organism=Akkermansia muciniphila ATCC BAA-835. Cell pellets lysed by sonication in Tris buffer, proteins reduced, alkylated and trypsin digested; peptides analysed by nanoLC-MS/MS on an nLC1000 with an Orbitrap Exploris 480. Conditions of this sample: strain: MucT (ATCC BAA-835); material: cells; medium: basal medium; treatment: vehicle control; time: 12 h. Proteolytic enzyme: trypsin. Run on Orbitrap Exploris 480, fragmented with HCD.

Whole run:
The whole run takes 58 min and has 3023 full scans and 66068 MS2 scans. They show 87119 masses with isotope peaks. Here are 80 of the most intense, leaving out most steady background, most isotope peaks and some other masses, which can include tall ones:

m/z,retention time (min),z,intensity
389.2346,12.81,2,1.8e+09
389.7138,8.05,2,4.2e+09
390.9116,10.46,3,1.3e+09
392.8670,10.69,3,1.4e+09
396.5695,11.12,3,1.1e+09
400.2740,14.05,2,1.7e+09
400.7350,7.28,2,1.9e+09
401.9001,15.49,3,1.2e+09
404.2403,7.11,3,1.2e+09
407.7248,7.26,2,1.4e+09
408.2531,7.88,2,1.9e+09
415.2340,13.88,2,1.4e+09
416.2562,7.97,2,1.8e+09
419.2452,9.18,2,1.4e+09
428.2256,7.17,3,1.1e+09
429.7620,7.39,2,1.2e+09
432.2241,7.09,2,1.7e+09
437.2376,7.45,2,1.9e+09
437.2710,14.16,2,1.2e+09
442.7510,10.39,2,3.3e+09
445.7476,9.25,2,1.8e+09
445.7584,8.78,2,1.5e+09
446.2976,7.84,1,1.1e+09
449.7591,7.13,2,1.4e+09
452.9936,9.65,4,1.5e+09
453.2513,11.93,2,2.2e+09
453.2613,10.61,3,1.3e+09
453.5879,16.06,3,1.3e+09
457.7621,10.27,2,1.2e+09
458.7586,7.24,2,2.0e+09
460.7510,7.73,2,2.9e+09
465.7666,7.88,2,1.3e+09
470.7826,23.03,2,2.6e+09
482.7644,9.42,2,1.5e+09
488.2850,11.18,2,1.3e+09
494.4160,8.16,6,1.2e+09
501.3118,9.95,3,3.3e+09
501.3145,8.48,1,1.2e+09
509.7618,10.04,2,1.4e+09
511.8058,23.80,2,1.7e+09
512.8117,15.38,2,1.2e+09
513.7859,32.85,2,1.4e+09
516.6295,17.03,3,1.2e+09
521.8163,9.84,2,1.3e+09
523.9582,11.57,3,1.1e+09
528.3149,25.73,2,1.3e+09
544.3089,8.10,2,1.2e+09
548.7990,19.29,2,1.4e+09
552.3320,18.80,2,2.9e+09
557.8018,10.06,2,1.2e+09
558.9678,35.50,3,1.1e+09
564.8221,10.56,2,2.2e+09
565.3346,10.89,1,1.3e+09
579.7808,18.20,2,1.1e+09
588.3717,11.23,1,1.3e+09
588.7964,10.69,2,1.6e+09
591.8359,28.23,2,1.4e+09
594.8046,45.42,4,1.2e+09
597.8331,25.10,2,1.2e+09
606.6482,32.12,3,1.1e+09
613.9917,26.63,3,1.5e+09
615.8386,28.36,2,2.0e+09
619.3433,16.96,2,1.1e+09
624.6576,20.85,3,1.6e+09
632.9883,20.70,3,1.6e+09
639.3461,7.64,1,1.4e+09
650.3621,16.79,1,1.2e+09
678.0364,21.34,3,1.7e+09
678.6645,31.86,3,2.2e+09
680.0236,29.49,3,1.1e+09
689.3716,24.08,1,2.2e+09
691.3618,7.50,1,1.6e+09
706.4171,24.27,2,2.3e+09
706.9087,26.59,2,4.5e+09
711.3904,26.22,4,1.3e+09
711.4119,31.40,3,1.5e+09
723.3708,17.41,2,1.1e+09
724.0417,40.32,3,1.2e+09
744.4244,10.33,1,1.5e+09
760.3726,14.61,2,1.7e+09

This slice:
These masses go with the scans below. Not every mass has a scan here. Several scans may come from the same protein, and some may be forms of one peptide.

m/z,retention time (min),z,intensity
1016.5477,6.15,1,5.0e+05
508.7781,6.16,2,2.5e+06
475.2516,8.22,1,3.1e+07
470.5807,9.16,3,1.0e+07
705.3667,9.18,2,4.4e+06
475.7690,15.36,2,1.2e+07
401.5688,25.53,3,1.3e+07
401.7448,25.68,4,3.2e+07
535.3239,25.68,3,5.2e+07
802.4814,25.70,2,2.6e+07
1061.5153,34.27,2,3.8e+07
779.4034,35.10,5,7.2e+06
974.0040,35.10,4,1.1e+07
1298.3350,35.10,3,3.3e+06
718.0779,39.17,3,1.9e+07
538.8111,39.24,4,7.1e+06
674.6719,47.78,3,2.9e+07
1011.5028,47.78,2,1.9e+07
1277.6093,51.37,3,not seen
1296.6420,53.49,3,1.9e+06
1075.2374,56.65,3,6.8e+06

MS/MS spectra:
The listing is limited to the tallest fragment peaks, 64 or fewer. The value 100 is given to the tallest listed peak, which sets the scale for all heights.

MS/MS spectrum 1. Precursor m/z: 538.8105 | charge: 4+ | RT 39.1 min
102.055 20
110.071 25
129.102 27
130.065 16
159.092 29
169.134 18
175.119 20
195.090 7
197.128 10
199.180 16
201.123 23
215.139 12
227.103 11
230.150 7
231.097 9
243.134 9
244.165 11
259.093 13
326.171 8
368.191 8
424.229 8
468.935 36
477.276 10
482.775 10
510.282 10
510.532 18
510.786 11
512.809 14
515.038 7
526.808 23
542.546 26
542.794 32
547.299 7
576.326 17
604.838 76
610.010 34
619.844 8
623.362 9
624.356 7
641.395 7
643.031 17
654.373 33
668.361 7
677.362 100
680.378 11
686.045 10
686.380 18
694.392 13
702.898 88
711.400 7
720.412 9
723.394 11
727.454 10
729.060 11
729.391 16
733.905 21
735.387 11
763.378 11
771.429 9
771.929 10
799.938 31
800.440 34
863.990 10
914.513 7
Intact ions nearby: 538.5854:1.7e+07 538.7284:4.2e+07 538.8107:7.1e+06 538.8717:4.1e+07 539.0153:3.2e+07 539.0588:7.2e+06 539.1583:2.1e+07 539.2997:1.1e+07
Best candidate: SDAFKALAKDLTLHIAAAAPK, low, 60% / anything else, low, 40%
From: Elongation factor Ts (tsf, B2UPX5), if the peptide is right
Marked peaks:
imm H 110.071
y1-H2O 129.102
y2 244.165
y7 641.395
b9-H2O 914.513

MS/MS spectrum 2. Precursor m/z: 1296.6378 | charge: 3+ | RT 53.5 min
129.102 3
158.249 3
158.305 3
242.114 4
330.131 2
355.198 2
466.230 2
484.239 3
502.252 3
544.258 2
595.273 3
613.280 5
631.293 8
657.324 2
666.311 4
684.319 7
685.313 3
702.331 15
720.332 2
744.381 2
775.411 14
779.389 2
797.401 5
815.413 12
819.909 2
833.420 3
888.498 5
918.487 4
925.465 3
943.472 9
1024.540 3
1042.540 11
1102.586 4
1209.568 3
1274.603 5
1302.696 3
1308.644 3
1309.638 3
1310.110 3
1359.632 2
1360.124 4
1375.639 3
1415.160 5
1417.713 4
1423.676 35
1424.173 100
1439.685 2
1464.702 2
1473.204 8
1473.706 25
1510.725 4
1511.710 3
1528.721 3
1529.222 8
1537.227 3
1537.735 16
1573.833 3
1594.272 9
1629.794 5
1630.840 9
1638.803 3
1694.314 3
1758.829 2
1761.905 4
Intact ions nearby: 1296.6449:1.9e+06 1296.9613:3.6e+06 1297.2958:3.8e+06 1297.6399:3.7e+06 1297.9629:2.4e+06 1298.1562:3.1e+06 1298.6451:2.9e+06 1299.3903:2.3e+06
Best candidate: ASTLEEALQVPMAEGSTEEYIKAMCSSIGENMALRK, fairly high, 90%
From: Elongation factor Ts (tsf, B2UPX5)
Marked peaks:
y1-H2O 129.102
b3-H2O 242.114
internal EEA 330.131
b4-H2O 355.198
b5-H2O 484.239
b5 502.252
b6-H2O 613.280
b6 631.293
b7-H2O 684.319
b7 702.331
y13++ 720.332
b8-H2O 797.401
b8 815.413
y15++ 819.909
y8 918.487
b9-H2O 925.465
b9 943.472
b10-H2O 1024.540
b10 1042.540
y22++ 1209.568
y12 1308.644
y24++ 1309.638
y26-NH3++ 1415.160
y26++ 1423.676
y26++ iso1 1424.173
y13 1439.685
y27-NH3++ 1464.702
y27++ 1473.204
y27++ iso1 1473.706
y14 1510.725
y28-NH3++ 1528.721
y28-NH3++ iso1 1529.222
y28++ 1537.227
y15 1638.803

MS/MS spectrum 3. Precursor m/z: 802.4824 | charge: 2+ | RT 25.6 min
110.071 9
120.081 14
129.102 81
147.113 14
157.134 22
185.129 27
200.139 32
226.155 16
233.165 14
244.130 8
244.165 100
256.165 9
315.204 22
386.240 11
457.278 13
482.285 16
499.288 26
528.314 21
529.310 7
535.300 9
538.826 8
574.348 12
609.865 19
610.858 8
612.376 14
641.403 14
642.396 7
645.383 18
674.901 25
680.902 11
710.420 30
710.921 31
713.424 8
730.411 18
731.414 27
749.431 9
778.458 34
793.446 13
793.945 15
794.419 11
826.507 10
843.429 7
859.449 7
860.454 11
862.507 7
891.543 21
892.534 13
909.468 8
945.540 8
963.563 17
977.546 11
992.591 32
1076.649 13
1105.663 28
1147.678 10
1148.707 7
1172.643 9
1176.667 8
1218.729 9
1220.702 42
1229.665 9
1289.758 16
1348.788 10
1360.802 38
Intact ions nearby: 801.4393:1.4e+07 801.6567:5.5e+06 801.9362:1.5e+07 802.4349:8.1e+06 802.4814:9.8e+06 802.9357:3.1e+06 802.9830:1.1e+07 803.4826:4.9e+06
Best candidate: ALAKDLTLHIAAAAPK, high, 99%
From: Elongation factor Ts (tsf, B2UPX5)
Marked peaks:
imm H 110.071
y1-H2O 129.102
y1 147.113
a2 157.134
b2 185.129
internal AK 200.139
y2-H2O 226.155
internal KD 244.130
y2 244.165
b3 256.165
y3 315.204
y4 386.240
y5 457.278
b9++ 482.285
b5 499.288
y6 528.314
b10++ 538.826
b11++ 574.348
b12++ 609.865
y12++ 610.858
b6 612.376
y7 641.403
b13++ 645.383
y13++ 674.901
b14++ 680.902
y14++ 710.420
y14++ iso1 710.921
b7 713.424
y8 778.458
b8 826.507
y9 891.543
b9 963.563
y10 992.591
b10 1076.649
y11 1105.663
b11 1147.678
b12 1218.729
y12 1220.702
b13 1289.758
y13 1348.788
b14 1360.802

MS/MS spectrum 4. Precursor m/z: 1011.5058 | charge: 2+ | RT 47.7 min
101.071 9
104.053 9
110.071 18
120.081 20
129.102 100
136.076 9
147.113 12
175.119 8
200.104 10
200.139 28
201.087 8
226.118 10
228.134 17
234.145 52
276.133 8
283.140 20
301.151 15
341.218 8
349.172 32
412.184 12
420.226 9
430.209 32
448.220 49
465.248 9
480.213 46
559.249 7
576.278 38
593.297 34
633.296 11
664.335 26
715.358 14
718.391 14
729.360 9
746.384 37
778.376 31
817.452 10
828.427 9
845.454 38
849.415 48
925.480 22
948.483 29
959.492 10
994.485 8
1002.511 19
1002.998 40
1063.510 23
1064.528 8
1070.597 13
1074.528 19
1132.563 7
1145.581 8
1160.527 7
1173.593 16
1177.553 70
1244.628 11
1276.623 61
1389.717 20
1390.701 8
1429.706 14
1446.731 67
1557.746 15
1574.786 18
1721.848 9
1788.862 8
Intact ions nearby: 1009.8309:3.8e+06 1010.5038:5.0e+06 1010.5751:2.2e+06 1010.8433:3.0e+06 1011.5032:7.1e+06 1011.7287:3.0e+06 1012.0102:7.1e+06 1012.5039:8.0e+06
Best candidate: GDKFQGLVNDVANALMDSK, high, 99%
From: Elongation factor Ts (tsf, B2UPX5)
Marked peaks:
imm Q 101.071
imm M 104.053
imm F 120.081
y1-H2O 129.102
y1 147.113
y2 234.145
internal FQ 276.133
b3-H2O 283.140
b3 301.151
y3 349.172
a4 420.226
b4-H2O 430.209
b4 448.220
y4 480.213
b5-NH3 559.249
b5 576.278
y5 593.297
b6 633.296
y6 664.335
b14++ 715.358
a7 718.391
b7-NH3 729.360
b7 746.384
y7 778.376
a8 817.452
b8-NH3 828.427
b8 845.454
y8 849.415
y17++ 925.480
y9 948.483
b9 959.492
precursor-NH3++ 1002.998
y10 1063.510
b10 1074.528
y11-NH3 1160.527
b11 1173.593
y11 1177.553
b12 1244.628
y12 1276.623
y13 1389.717
b14 1429.706
y14 1446.731
y15-NH3 1557.746
y15 1574.786
y16 1721.848
b17 1788.862

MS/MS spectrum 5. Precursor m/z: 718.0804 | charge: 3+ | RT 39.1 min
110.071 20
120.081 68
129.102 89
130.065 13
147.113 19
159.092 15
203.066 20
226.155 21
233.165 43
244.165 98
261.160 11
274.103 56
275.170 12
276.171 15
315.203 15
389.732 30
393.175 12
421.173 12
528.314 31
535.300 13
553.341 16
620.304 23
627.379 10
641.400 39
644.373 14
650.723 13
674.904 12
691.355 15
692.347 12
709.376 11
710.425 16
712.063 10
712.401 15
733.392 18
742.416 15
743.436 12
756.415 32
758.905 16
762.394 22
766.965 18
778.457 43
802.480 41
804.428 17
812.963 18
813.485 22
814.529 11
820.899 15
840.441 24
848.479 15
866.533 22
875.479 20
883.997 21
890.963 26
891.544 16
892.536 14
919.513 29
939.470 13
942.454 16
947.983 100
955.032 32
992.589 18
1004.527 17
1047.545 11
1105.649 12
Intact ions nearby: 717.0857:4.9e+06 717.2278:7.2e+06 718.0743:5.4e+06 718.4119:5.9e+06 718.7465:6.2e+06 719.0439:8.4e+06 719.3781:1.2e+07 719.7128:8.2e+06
Against scan 3, the neutral mass is about 548.27 Da heavier. Recurring here: that scan's y3, y6, y7, y8, y9, y10, y13++ and y14++. Shifted by that mass, divided by the ion's charge: scan 3's b2 to 733.392 (b7 here), b3 to 804.428 (b8 here), b5 to 1047.545 (b10 here), b9++ to 756.415 (b14++ here), b10++ to 812.963 (b15++ here).
Best candidate: SDAFKALAKDLTLHIAAAAPK, high, 99%
From: Elongation factor Ts (tsf, B2UPX5)
Marked peaks:
imm H 110.071
imm F 120.081
y1-H2O 129.102
y1 147.113
b2 203.066
y2-H2O 226.155
y2 244.165
b3 274.103
internal FK 276.171
y3 315.203
y8++ 389.732
a4 393.175
b4 421.173
y6 528.314
y11++ 553.341
b6 620.304
y7 641.400
y19+++ 650.723
y13++ 674.904
y14++ 710.425
precursor-NH3+++ 712.401
b7 733.392
b14++ 756.415
y15++ 766.965
y8 778.457
y16++ 802.480
b8 804.428
b15++ 812.963
b16++ 848.479
y17++ 866.533
b17-NH3++ 875.479
b17++ 883.997
y9 891.544
b18++ 919.513
b19++ 955.032
y10 992.589
b10 1047.545

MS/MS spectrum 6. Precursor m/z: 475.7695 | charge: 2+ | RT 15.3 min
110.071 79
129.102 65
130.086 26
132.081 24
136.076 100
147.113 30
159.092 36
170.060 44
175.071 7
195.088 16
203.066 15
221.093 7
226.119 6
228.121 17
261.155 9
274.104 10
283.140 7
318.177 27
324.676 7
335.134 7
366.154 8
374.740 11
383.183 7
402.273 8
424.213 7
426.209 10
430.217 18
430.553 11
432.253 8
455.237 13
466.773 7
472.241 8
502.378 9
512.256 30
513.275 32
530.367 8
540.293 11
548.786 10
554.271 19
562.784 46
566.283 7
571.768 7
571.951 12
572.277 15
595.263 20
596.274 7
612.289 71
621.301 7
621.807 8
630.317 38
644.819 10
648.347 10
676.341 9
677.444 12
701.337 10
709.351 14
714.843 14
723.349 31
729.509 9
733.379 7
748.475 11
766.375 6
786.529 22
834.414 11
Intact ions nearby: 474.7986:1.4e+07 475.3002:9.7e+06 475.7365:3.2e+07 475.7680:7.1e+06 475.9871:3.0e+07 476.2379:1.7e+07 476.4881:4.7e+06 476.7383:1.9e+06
Relative to scan 5, the neutral mass is about 1201.69 Da lighter. Shared peaks include that scan's b2, b3, b7 and y1.
Best candidate: SDAFKALAK, fairly high, 90%
From: Elongation factor Ts (tsf, B2UPX5)
Marked peaks:
y1-H2O 129.102
y1-NH3 130.086
y1 147.113
a2 175.071
b2 203.066
b3 274.104
y7++ 374.740
y4 402.273
y8++ 432.253
y5 530.367
y6 677.444
b7 733.379
y7 748.475
Probable second peptide in the scan: WGRPDLRENYTGHGNK (4+), giving y2 261.155, y3 318.177, y4 455.237, y5 512.256, b5 612.289

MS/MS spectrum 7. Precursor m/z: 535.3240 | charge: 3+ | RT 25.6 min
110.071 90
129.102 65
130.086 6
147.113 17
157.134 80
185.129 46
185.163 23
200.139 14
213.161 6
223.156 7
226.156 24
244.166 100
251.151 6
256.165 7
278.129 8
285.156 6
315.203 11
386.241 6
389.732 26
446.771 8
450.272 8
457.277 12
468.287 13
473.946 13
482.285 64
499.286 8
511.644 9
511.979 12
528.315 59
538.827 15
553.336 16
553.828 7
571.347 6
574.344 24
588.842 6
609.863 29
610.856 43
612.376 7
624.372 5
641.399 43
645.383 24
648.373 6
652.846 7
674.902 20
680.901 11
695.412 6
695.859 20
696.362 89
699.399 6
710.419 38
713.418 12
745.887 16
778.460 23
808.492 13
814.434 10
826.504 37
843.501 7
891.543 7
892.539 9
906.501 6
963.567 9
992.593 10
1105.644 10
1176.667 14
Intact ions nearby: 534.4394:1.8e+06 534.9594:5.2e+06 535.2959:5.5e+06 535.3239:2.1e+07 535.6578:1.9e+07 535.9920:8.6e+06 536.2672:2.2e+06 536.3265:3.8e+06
The same neutral mass as scan 3, in a different charge state and at about the same time. Recurring here: scan 3's y6, y7, y8, y9, y10, y12++, y13++ and y14++.
Best candidate: ALAKDLTLHIAAAAPK, high, 99%
From: Elongation factor Ts (tsf, B2UPX5)
Marked peaks:
imm H 110.071
y1-H2O 129.102
y1-NH3 130.086
y1 147.113
a2 157.134
b2 185.129
internal AK 200.139
internal LH-CO 223.156
y2-H2O 226.156
y2 244.166
internal LH 251.151
b3 256.165
internal AAAA 285.156
y3 315.203
y4 386.241
y8++ 389.732
y13+++ 450.272
y5 457.277
y14+++ 473.946
b9++ 482.285
b5 499.286
y15+++ 511.644
y15+++ iso1 511.979
y6 528.315
b10++ 538.827
y11++ 553.336
b11++ 574.344
b12++ 609.863
y12++ 610.856
b6 612.376
y7-NH3 624.372
y7 641.399
b13++ 645.383
y13++ 674.902
b14++ 680.901
b7-H2O 695.412
y14++ 710.419
b7 713.418
y8 778.460
b8-H2O 808.492
b8 826.504
y9 891.543
b9 963.567
y10 992.593

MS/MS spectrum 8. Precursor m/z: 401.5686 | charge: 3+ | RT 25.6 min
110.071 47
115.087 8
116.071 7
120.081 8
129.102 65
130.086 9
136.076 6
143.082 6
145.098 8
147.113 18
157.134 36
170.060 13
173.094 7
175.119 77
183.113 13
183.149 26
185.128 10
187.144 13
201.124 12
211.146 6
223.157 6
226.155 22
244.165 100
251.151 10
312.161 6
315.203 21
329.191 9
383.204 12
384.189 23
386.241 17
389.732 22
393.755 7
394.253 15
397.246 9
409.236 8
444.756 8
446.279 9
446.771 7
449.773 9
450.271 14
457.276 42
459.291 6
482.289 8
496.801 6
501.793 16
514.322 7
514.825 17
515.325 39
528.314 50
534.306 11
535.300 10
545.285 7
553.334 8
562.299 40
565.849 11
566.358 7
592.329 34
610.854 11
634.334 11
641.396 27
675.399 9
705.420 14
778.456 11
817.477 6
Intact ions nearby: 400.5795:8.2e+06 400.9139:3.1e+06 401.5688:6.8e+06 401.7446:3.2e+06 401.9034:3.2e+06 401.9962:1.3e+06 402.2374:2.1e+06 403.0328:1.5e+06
Against scan 7, this peptide measures about 401.27 Da lighter. Shared peaks include that scan's y3, y4, y5, y6, y7, y8, y8++ and y11++. Shifted by that mass, divided by the ion's charge: that scan's b7 to 312.161 (b3 here), b9 to 562.299 (b5 here), b12++ to 409.236 (b8++ here), b13++ to 444.756 (b9++ here).
Best candidate: D[-18.0106]LTLHIAAAAPK, medium, 65% / DLT[-18.0106]LHIAAAAPK, very low, 25%
Positional isomers that this scan does not fully resolve.
From: Elongation factor Ts (tsf, B2UPX5)
Marked peaks for the first candidate:
imm H 110.071
internal AA-CO 115.087
y1-H2O 129.102
y1-NH3 130.086
internal AA 143.082
y1 147.113
internal IA-CO 157.134
a2 183.113
internal IA 185.128
internal LH-CO 223.157
y2-H2O 226.155
y2 244.165
internal LH 251.151
b3 312.161
y3 315.203
b6-H2O++ 329.191
y4 386.241
y8++ 389.732
b8++ 409.236
b9++ 444.756
y9++ 446.279
y5 457.276
y10++ 496.801
y6 528.314
a5 534.306
y11++ 553.334
b5 562.299
y7 641.396
y8 778.456

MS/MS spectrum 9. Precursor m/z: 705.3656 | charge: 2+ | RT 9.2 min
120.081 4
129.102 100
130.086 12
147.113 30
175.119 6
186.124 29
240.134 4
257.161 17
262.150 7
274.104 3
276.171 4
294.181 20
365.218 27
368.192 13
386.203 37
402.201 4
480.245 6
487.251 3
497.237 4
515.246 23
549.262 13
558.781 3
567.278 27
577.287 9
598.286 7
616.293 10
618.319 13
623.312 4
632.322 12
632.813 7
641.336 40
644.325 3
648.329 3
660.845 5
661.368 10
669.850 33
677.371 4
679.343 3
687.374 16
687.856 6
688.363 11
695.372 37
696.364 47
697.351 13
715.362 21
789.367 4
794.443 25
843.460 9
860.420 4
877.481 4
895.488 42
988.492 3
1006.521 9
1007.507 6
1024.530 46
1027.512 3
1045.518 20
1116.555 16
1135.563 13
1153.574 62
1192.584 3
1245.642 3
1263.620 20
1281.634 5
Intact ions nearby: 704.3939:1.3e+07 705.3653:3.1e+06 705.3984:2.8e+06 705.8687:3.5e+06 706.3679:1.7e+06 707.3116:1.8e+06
Best candidate: AGKEETVKSDAFK, high, 99%
From: Elongation factor Ts (tsf, B2UPX5)
Marked peaks:
imm F 120.081
y1-H2O 129.102
y1-NH3 130.086
y1 147.113
internal GK 186.124
b3-NH3 240.134
b3 257.161
internal SDA 274.104
y2-H2O 276.171
y2 294.181
y3 365.218
b4-H2O 368.192
b4 386.203
internal KSDA 402.201
y4 480.245
a5 487.251
b5-H2O 497.237
b5 515.246
y5-H2O 549.262
b11++ 558.781
y5 567.278
y10++ 577.287
b6-H2O 598.286
b6 616.293
b12-H2O++ 623.312
y11++ 641.336
y12-H2O++ 660.845
y12++ 669.850
y6 695.372
precursor-H2O++ 696.364
b7-H2O 697.351
b7 715.362
y7 794.443
b8 843.460
y8-H2O 877.481
y8 895.488
y9-H2O 1006.521
y9-NH3 1007.507
y9 1024.530
b10-H2O 1027.512
b10 1045.518
b11 1116.555
y10-H2O 1135.563
y10 1153.574
b12 1263.620

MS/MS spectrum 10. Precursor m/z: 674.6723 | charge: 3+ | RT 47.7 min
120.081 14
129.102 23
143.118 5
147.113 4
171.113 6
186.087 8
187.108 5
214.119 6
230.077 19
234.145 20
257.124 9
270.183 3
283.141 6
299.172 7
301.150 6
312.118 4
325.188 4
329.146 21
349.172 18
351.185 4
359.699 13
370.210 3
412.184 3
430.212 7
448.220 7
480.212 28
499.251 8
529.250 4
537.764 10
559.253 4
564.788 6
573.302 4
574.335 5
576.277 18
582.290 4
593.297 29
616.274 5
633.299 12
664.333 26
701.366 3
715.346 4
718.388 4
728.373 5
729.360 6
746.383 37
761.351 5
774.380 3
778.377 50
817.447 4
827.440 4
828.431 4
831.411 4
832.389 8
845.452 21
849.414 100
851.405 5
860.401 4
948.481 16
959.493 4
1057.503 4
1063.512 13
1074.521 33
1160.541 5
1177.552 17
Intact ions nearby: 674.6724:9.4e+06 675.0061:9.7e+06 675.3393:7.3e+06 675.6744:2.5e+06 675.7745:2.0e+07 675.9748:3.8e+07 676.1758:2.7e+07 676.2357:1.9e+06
Same neutral mass as scan 4, in a different charge state and at about the same time. Shared peaks include scan 4's y4, y5, y6, y7, y8, y9, y10 and y11.
Best candidate: GDKFQGLVNDVANALMDSK, high, 99%
From: Elongation factor Ts (tsf, B2UPX5)
Marked peaks:
imm F 120.081
y1-H2O 129.102
internal GL-CO 143.118
y1 147.113
internal GL 171.113
internal QG 186.087
internal VN 214.119
internal ND 230.077
y2 234.145
internal ANA 257.124
internal GLV 270.183
b3-H2O 283.141
internal QGL 299.172
b3 301.150
internal VND 329.146
y3 349.172
internal ANAL 370.210
b4-H2O 430.212
b4 448.220
y4 480.212
b10-NH3++ 529.250
b10++ 537.764
b5-NH3 559.253
b5 576.277
y5 593.297
b6-NH3 616.274
b6 633.299
y6 664.333
a7 718.388
b7-H2O 728.373
b7-NH3 729.360
b7 746.383
y7-NH3 761.351
y7 778.377
b8-H2O 827.440
b8-NH3 828.431
y8-NH3 832.389
b8 845.452
y8 849.414
y9 948.481
b9 959.493
b10-NH3 1057.503
y10 1063.512
b10 1074.521
y11 1177.552

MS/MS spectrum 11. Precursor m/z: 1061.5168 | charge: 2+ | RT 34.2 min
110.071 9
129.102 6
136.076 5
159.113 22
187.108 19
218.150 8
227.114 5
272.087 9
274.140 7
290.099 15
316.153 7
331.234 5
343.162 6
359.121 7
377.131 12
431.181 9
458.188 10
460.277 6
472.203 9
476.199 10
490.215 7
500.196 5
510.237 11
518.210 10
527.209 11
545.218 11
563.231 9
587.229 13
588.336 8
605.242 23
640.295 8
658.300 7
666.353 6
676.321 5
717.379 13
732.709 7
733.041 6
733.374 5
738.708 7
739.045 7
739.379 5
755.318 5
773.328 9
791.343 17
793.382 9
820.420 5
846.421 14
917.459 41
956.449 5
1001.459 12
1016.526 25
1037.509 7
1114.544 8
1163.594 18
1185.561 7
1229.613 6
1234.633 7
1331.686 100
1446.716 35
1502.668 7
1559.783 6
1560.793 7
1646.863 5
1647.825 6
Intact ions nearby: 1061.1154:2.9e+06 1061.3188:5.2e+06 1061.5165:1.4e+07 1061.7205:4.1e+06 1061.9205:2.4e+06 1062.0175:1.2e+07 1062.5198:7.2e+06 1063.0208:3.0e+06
Best candidate: SVSSDSLDPAFVAEEQEIAK, high, 99%
From: Elongation factor Ts (tsf, B2UPX5)
Marked peaks:
y1-H2O 129.102
a2 159.113
b2 187.108
y2 218.150
internal SSD-H2O 272.087
b3 274.140
internal SSD 290.099
internal DSL 316.153
y3 331.234
b4-H2O 343.162
internal SSDS 377.131
internal DSLD 431.181
b5-H2O 458.188
y4 460.277
b5 476.199
b6-H2O 545.218
b6 563.231
y5 588.336
b7-H2O 658.300
y12++ 666.353
b7 676.321
y6 717.379
b8-H2O 773.328
b8 791.343
y7 846.421
y8 917.459
y9 1016.526
y10 1163.594
y11 1234.633
y12 1331.686
y13 1446.716
y14 1559.783
y14 iso1 1560.793

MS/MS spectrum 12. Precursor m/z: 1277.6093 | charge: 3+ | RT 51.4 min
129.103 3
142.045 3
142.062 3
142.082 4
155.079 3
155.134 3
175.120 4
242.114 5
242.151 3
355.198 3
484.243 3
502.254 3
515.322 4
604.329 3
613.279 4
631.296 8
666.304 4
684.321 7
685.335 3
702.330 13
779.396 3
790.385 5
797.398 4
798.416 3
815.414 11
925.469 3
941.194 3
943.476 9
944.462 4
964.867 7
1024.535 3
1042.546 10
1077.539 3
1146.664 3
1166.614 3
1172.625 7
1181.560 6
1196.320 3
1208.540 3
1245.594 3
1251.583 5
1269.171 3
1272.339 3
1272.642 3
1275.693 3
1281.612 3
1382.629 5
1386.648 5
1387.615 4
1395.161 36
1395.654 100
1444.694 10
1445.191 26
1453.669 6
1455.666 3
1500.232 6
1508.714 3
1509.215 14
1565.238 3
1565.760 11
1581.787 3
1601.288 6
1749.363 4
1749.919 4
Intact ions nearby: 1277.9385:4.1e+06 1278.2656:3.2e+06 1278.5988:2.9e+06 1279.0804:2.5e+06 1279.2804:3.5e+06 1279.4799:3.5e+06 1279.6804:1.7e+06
Best candidate: ASTLEEALQVPMAEGSTEEYIKAMC[+71.0371]SSIGENMALR, low, 40% / anything else, low, 60%
From: Elongation factor Ts (tsf, B2UPX5), if the peptide is right
Marked peaks:
y1 175.120
b3-H2O 242.114
internal LQ 242.151
b4-H2O 355.198
b5-H2O 484.243
b5 502.254
y5 604.329
b6-H2O 613.279
b6 631.296
b7-H2O 684.321
b7 702.330
y7 790.385
b8-H2O 797.398
b8 815.414
b9-H2O 925.469
b9 943.476
b10-H2O 1024.535
b10 1042.546
y10 1077.539
y22++ 1245.594
y11 1251.583
b24-H2O++ 1281.612
y12 1382.629
y25-NH3++ 1386.648
y25++ 1395.161
y25++ iso1 1395.654
y26++ 1444.694
y26++ iso1 1445.191
y13 1453.669
b27-H2O++ 1455.666
y27++ 1508.714
y28++ 1565.238

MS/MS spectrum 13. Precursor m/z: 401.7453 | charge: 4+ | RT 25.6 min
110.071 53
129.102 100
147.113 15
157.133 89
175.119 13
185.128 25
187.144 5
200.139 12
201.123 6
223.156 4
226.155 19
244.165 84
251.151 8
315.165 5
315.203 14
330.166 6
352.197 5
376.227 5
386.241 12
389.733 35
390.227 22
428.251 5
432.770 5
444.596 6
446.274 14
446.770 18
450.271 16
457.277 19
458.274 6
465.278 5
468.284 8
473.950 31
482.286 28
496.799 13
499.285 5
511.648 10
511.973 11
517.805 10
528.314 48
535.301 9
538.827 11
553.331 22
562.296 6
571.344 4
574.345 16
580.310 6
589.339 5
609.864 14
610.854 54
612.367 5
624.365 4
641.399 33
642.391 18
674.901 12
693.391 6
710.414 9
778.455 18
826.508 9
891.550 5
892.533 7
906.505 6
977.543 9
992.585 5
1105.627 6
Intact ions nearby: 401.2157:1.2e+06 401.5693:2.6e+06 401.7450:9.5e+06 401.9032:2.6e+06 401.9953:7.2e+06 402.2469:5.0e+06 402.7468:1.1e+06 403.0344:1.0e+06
The same neutral mass as scan 3, at another charge and at about the same time. Shared peaks include scan 3's y6, y7, y8, y9, y10, y12++, y13++ and y14++.
Best candidate: ALAKDLTLHIAAAAPK, high, 99%
From: Elongation factor Ts (tsf, B2UPX5)
Marked peaks:
imm H 110.071
y1-H2O 129.102
y1 147.113
a2 157.133
b2 185.128
internal AK 200.139
internal LH-CO 223.156
y2-H2O 226.155
y2 244.165
internal LH 251.151
internal AKD 315.165
y3 315.203
internal DLT 330.166
internal TLH 352.197
y4 386.241
y8++ 389.733
internal LAKD 428.251
y9++ 446.274
y13+++ 450.271
y5 457.277
y14+++ 473.950
b9++ 482.286
y10++ 496.799
b5 499.285
y15+++ 511.648
y6 528.314
b10++ 538.827
b11++ 574.345
b12++ 609.864
y12++ 610.854
b6 612.367
y7-NH3 624.365
y7 641.399
y13++ 674.901
y14++ 710.414
y8 778.455
b8 826.508
y9 891.550
y10 992.585

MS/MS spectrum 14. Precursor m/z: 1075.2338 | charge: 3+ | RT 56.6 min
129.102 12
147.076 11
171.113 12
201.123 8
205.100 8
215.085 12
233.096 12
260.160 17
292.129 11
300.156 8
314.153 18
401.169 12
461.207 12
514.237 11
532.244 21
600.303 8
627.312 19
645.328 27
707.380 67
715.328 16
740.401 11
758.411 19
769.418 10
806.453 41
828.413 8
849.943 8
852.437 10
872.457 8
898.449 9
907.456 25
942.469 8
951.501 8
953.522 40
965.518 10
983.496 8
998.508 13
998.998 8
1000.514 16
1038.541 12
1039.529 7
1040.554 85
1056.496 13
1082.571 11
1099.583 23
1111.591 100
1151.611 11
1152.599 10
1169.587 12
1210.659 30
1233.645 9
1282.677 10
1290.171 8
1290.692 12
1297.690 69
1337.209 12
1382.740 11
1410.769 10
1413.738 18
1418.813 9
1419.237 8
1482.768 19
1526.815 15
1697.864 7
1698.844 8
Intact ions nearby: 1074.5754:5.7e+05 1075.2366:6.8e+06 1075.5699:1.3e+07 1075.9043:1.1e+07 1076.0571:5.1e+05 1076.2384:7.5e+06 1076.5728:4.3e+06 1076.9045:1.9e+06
Best candidate: MTVEALLNQVGKELGDDISVASFVRYQLGA, high, 99%
From: Elongation factor Ts (tsf, B2UPX5)
Marked peaks:
y2 147.076
internal LG 171.113
internal TV 201.123
a2 205.100
b2-H2O 215.085
b2 233.096
y3 260.160
internal YQ 292.129
internal VEA 300.156
b3-H2O 314.153
internal LGDD 401.169
b4 461.207
b5-H2O 514.237
b5 532.244
b6-H2O 627.312
b6 645.328
y6 707.380
b7-H2O 740.401
b7 758.411
y7 806.453
b16++ 849.943
b8 872.457
b17-H2O++ 898.449
b17++ 907.456
y8 953.522
b9-NH3 983.496
b19-H2O++ 998.508
b19-NH3++ 998.998
b9 1000.514
y9 1040.554
b10 1099.583
y10 1111.591
y11 1210.659
y23++ 1233.645
y24++ 1290.171
y12 1297.690
b25++ 1337.209
y13 1410.769
b13 1413.738
b27++ 1482.768
b14 1526.815
y16 1697.864

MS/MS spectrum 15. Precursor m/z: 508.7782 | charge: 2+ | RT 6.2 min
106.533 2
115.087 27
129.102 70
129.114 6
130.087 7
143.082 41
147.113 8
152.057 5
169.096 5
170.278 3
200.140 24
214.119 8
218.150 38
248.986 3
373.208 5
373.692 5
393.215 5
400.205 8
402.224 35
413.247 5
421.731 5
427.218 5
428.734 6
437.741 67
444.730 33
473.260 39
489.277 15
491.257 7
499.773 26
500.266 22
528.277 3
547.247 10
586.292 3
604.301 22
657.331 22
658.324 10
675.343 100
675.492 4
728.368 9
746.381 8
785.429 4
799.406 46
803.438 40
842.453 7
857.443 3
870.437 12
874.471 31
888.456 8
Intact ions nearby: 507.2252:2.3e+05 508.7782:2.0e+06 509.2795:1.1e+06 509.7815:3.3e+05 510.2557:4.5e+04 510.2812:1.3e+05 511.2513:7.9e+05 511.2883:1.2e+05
Best candidate: AAAKADRDAK, high, 99%
From: Elongation factor Ts (tsf, B2UPX5)
Marked peaks:
a2 115.087
y1-H2O 129.102
imm R 129.114
y1-NH3 130.087
b2 143.082
y1 147.113
y2-H2O 200.140
b3 214.119
y2 218.150
y7-H2O++ 393.215
b8++ 400.205
y7++ 402.224
b5 413.247
y8-H2O++ 428.734
y8++ 437.741
y9++ 473.260
y4 489.277
precursor-H2O++ 499.773
precursor-NH3++ 500.266
b6 528.277
y5-H2O 586.292
y5 604.301
y6-H2O 657.331
y6 675.343
y7-H2O 785.429
b8 799.406
y7 803.438
a9 842.453
y8-NH3 857.443
b9 870.437
y8 874.471

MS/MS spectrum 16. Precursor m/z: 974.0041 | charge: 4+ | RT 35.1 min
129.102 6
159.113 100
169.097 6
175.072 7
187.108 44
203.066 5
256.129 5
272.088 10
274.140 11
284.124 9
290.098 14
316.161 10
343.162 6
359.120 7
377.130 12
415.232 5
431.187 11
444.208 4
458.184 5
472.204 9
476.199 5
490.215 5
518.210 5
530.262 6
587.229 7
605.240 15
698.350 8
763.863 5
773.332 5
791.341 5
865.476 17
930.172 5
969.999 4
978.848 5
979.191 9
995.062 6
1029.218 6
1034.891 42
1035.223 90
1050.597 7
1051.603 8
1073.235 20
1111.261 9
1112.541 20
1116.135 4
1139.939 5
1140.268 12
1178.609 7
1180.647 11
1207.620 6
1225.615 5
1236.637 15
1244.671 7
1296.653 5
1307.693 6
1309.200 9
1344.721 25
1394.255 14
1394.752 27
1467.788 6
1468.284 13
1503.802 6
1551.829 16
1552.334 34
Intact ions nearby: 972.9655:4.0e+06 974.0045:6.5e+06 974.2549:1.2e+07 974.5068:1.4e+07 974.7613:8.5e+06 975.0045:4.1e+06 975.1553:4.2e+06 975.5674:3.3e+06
Relative to scan 11, this peptide measures about 1770.97 Da heavier. Shared peaks include scan 11's b2, b3, b5 and b8. Shifted by that mass, divided by the ion's charge: scan 11's y12++ to 1551.829 (y27++ here).
Best candidate: SVSSDSLDPAFVAEEQEIAKQQLIQEGKPEHLLEK, fairly high, 90%
From: Elongation factor Ts (tsf, B2UPX5)
Marked peaks:
y1-H2O 129.102
a2 159.113
b2-H2O 169.097
internal SS 175.072
b2 187.108
internal SD 203.066
b3-H2O 256.129
internal SSD-H2O 272.088
b3 274.140
internal DPA 284.124
internal SSD 290.098
b4-H2O 343.162
internal SSDS 377.130
internal PAFV 415.232
b5-H2O 458.184
b5 476.199
b8-H2O 773.332
b8 791.341
y7 865.476
y25+++ 978.848
y17++ 995.062
y27+++ 1034.891
y27+++ iso1 1035.223
y9 1050.597
y18++ 1051.603
y28+++ 1073.235
y19++ 1116.135
y30+++ 1139.939
y30+++ iso1 1140.268
y21++ 1244.671
y11 1307.693
y22++ 1309.200
y23++ 1344.721
y24++ 1394.255
y24++ iso1 1394.752
y25++ 1467.788
y25++ iso1 1468.284
y27++ 1551.829
y27++ iso1 1552.334

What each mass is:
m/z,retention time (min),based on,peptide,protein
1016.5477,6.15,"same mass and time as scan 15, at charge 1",AAAKADRDAK,tsf
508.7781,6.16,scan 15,AAAKADRDAK,tsf
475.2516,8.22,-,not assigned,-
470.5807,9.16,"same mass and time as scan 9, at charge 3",AGKEETVKSDAFK,tsf
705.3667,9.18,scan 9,AGKEETVKSDAFK,tsf
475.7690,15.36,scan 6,SDAFKALAK,tsf
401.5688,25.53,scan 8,D[-18.0106]LTLHIAAAAPK (site uncertain),tsf
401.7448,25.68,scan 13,ALAKDLTLHIAAAAPK,tsf
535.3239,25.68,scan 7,ALAKDLTLHIAAAAPK,tsf
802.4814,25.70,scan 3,ALAKDLTLHIAAAAPK,tsf
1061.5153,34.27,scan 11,SVSSDSLDPAFVAEEQEIAK,tsf
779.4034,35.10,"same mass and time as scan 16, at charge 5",SVSSDSLDPAFVAEEQEIAKQQLIQEGKPEHLLEK,tsf
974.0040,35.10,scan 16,SVSSDSLDPAFVAEEQEIAKQQLIQEGKPEHLLEK,tsf
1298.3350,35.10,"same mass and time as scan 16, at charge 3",SVSSDSLDPAFVAEEQEIAKQQLIQEGKPEHLLEK,tsf
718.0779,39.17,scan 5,SDAFKALAKDLTLHIAAAAPK,tsf
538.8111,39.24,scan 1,SDAFKALAKDLTLHIAAAAPK (uncertain),"tsf, if the peptide is right"
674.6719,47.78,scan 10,GDKFQGLVNDVANALMDSK,tsf
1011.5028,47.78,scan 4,GDKFQGLVNDVANALMDSK,tsf
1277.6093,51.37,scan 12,ASTLEEALQVPMAEGSTEEYIKAMC[+71.0371]SSIGENMALR (only a guess),"tsf, if the peptide is right"
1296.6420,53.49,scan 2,ASTLEEALQVPMAEGSTEEYIKAMCSSIGENMALRK,tsf
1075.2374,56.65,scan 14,MTVEALLNQVGKELGDDISVASFVRYQLGA,tsf

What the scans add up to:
- Scans 2, 3, 4, 5, 6, 7, 8, 9, 10, 11, 13, 14, 15 and 16: 11 peptides of Elongation factor Ts (tsf, B2UPX5). These scans cover residues 49-58, 88-142, 172-235 and 263-292 of its 292 residues. Scans 1 and 12 may belong here too.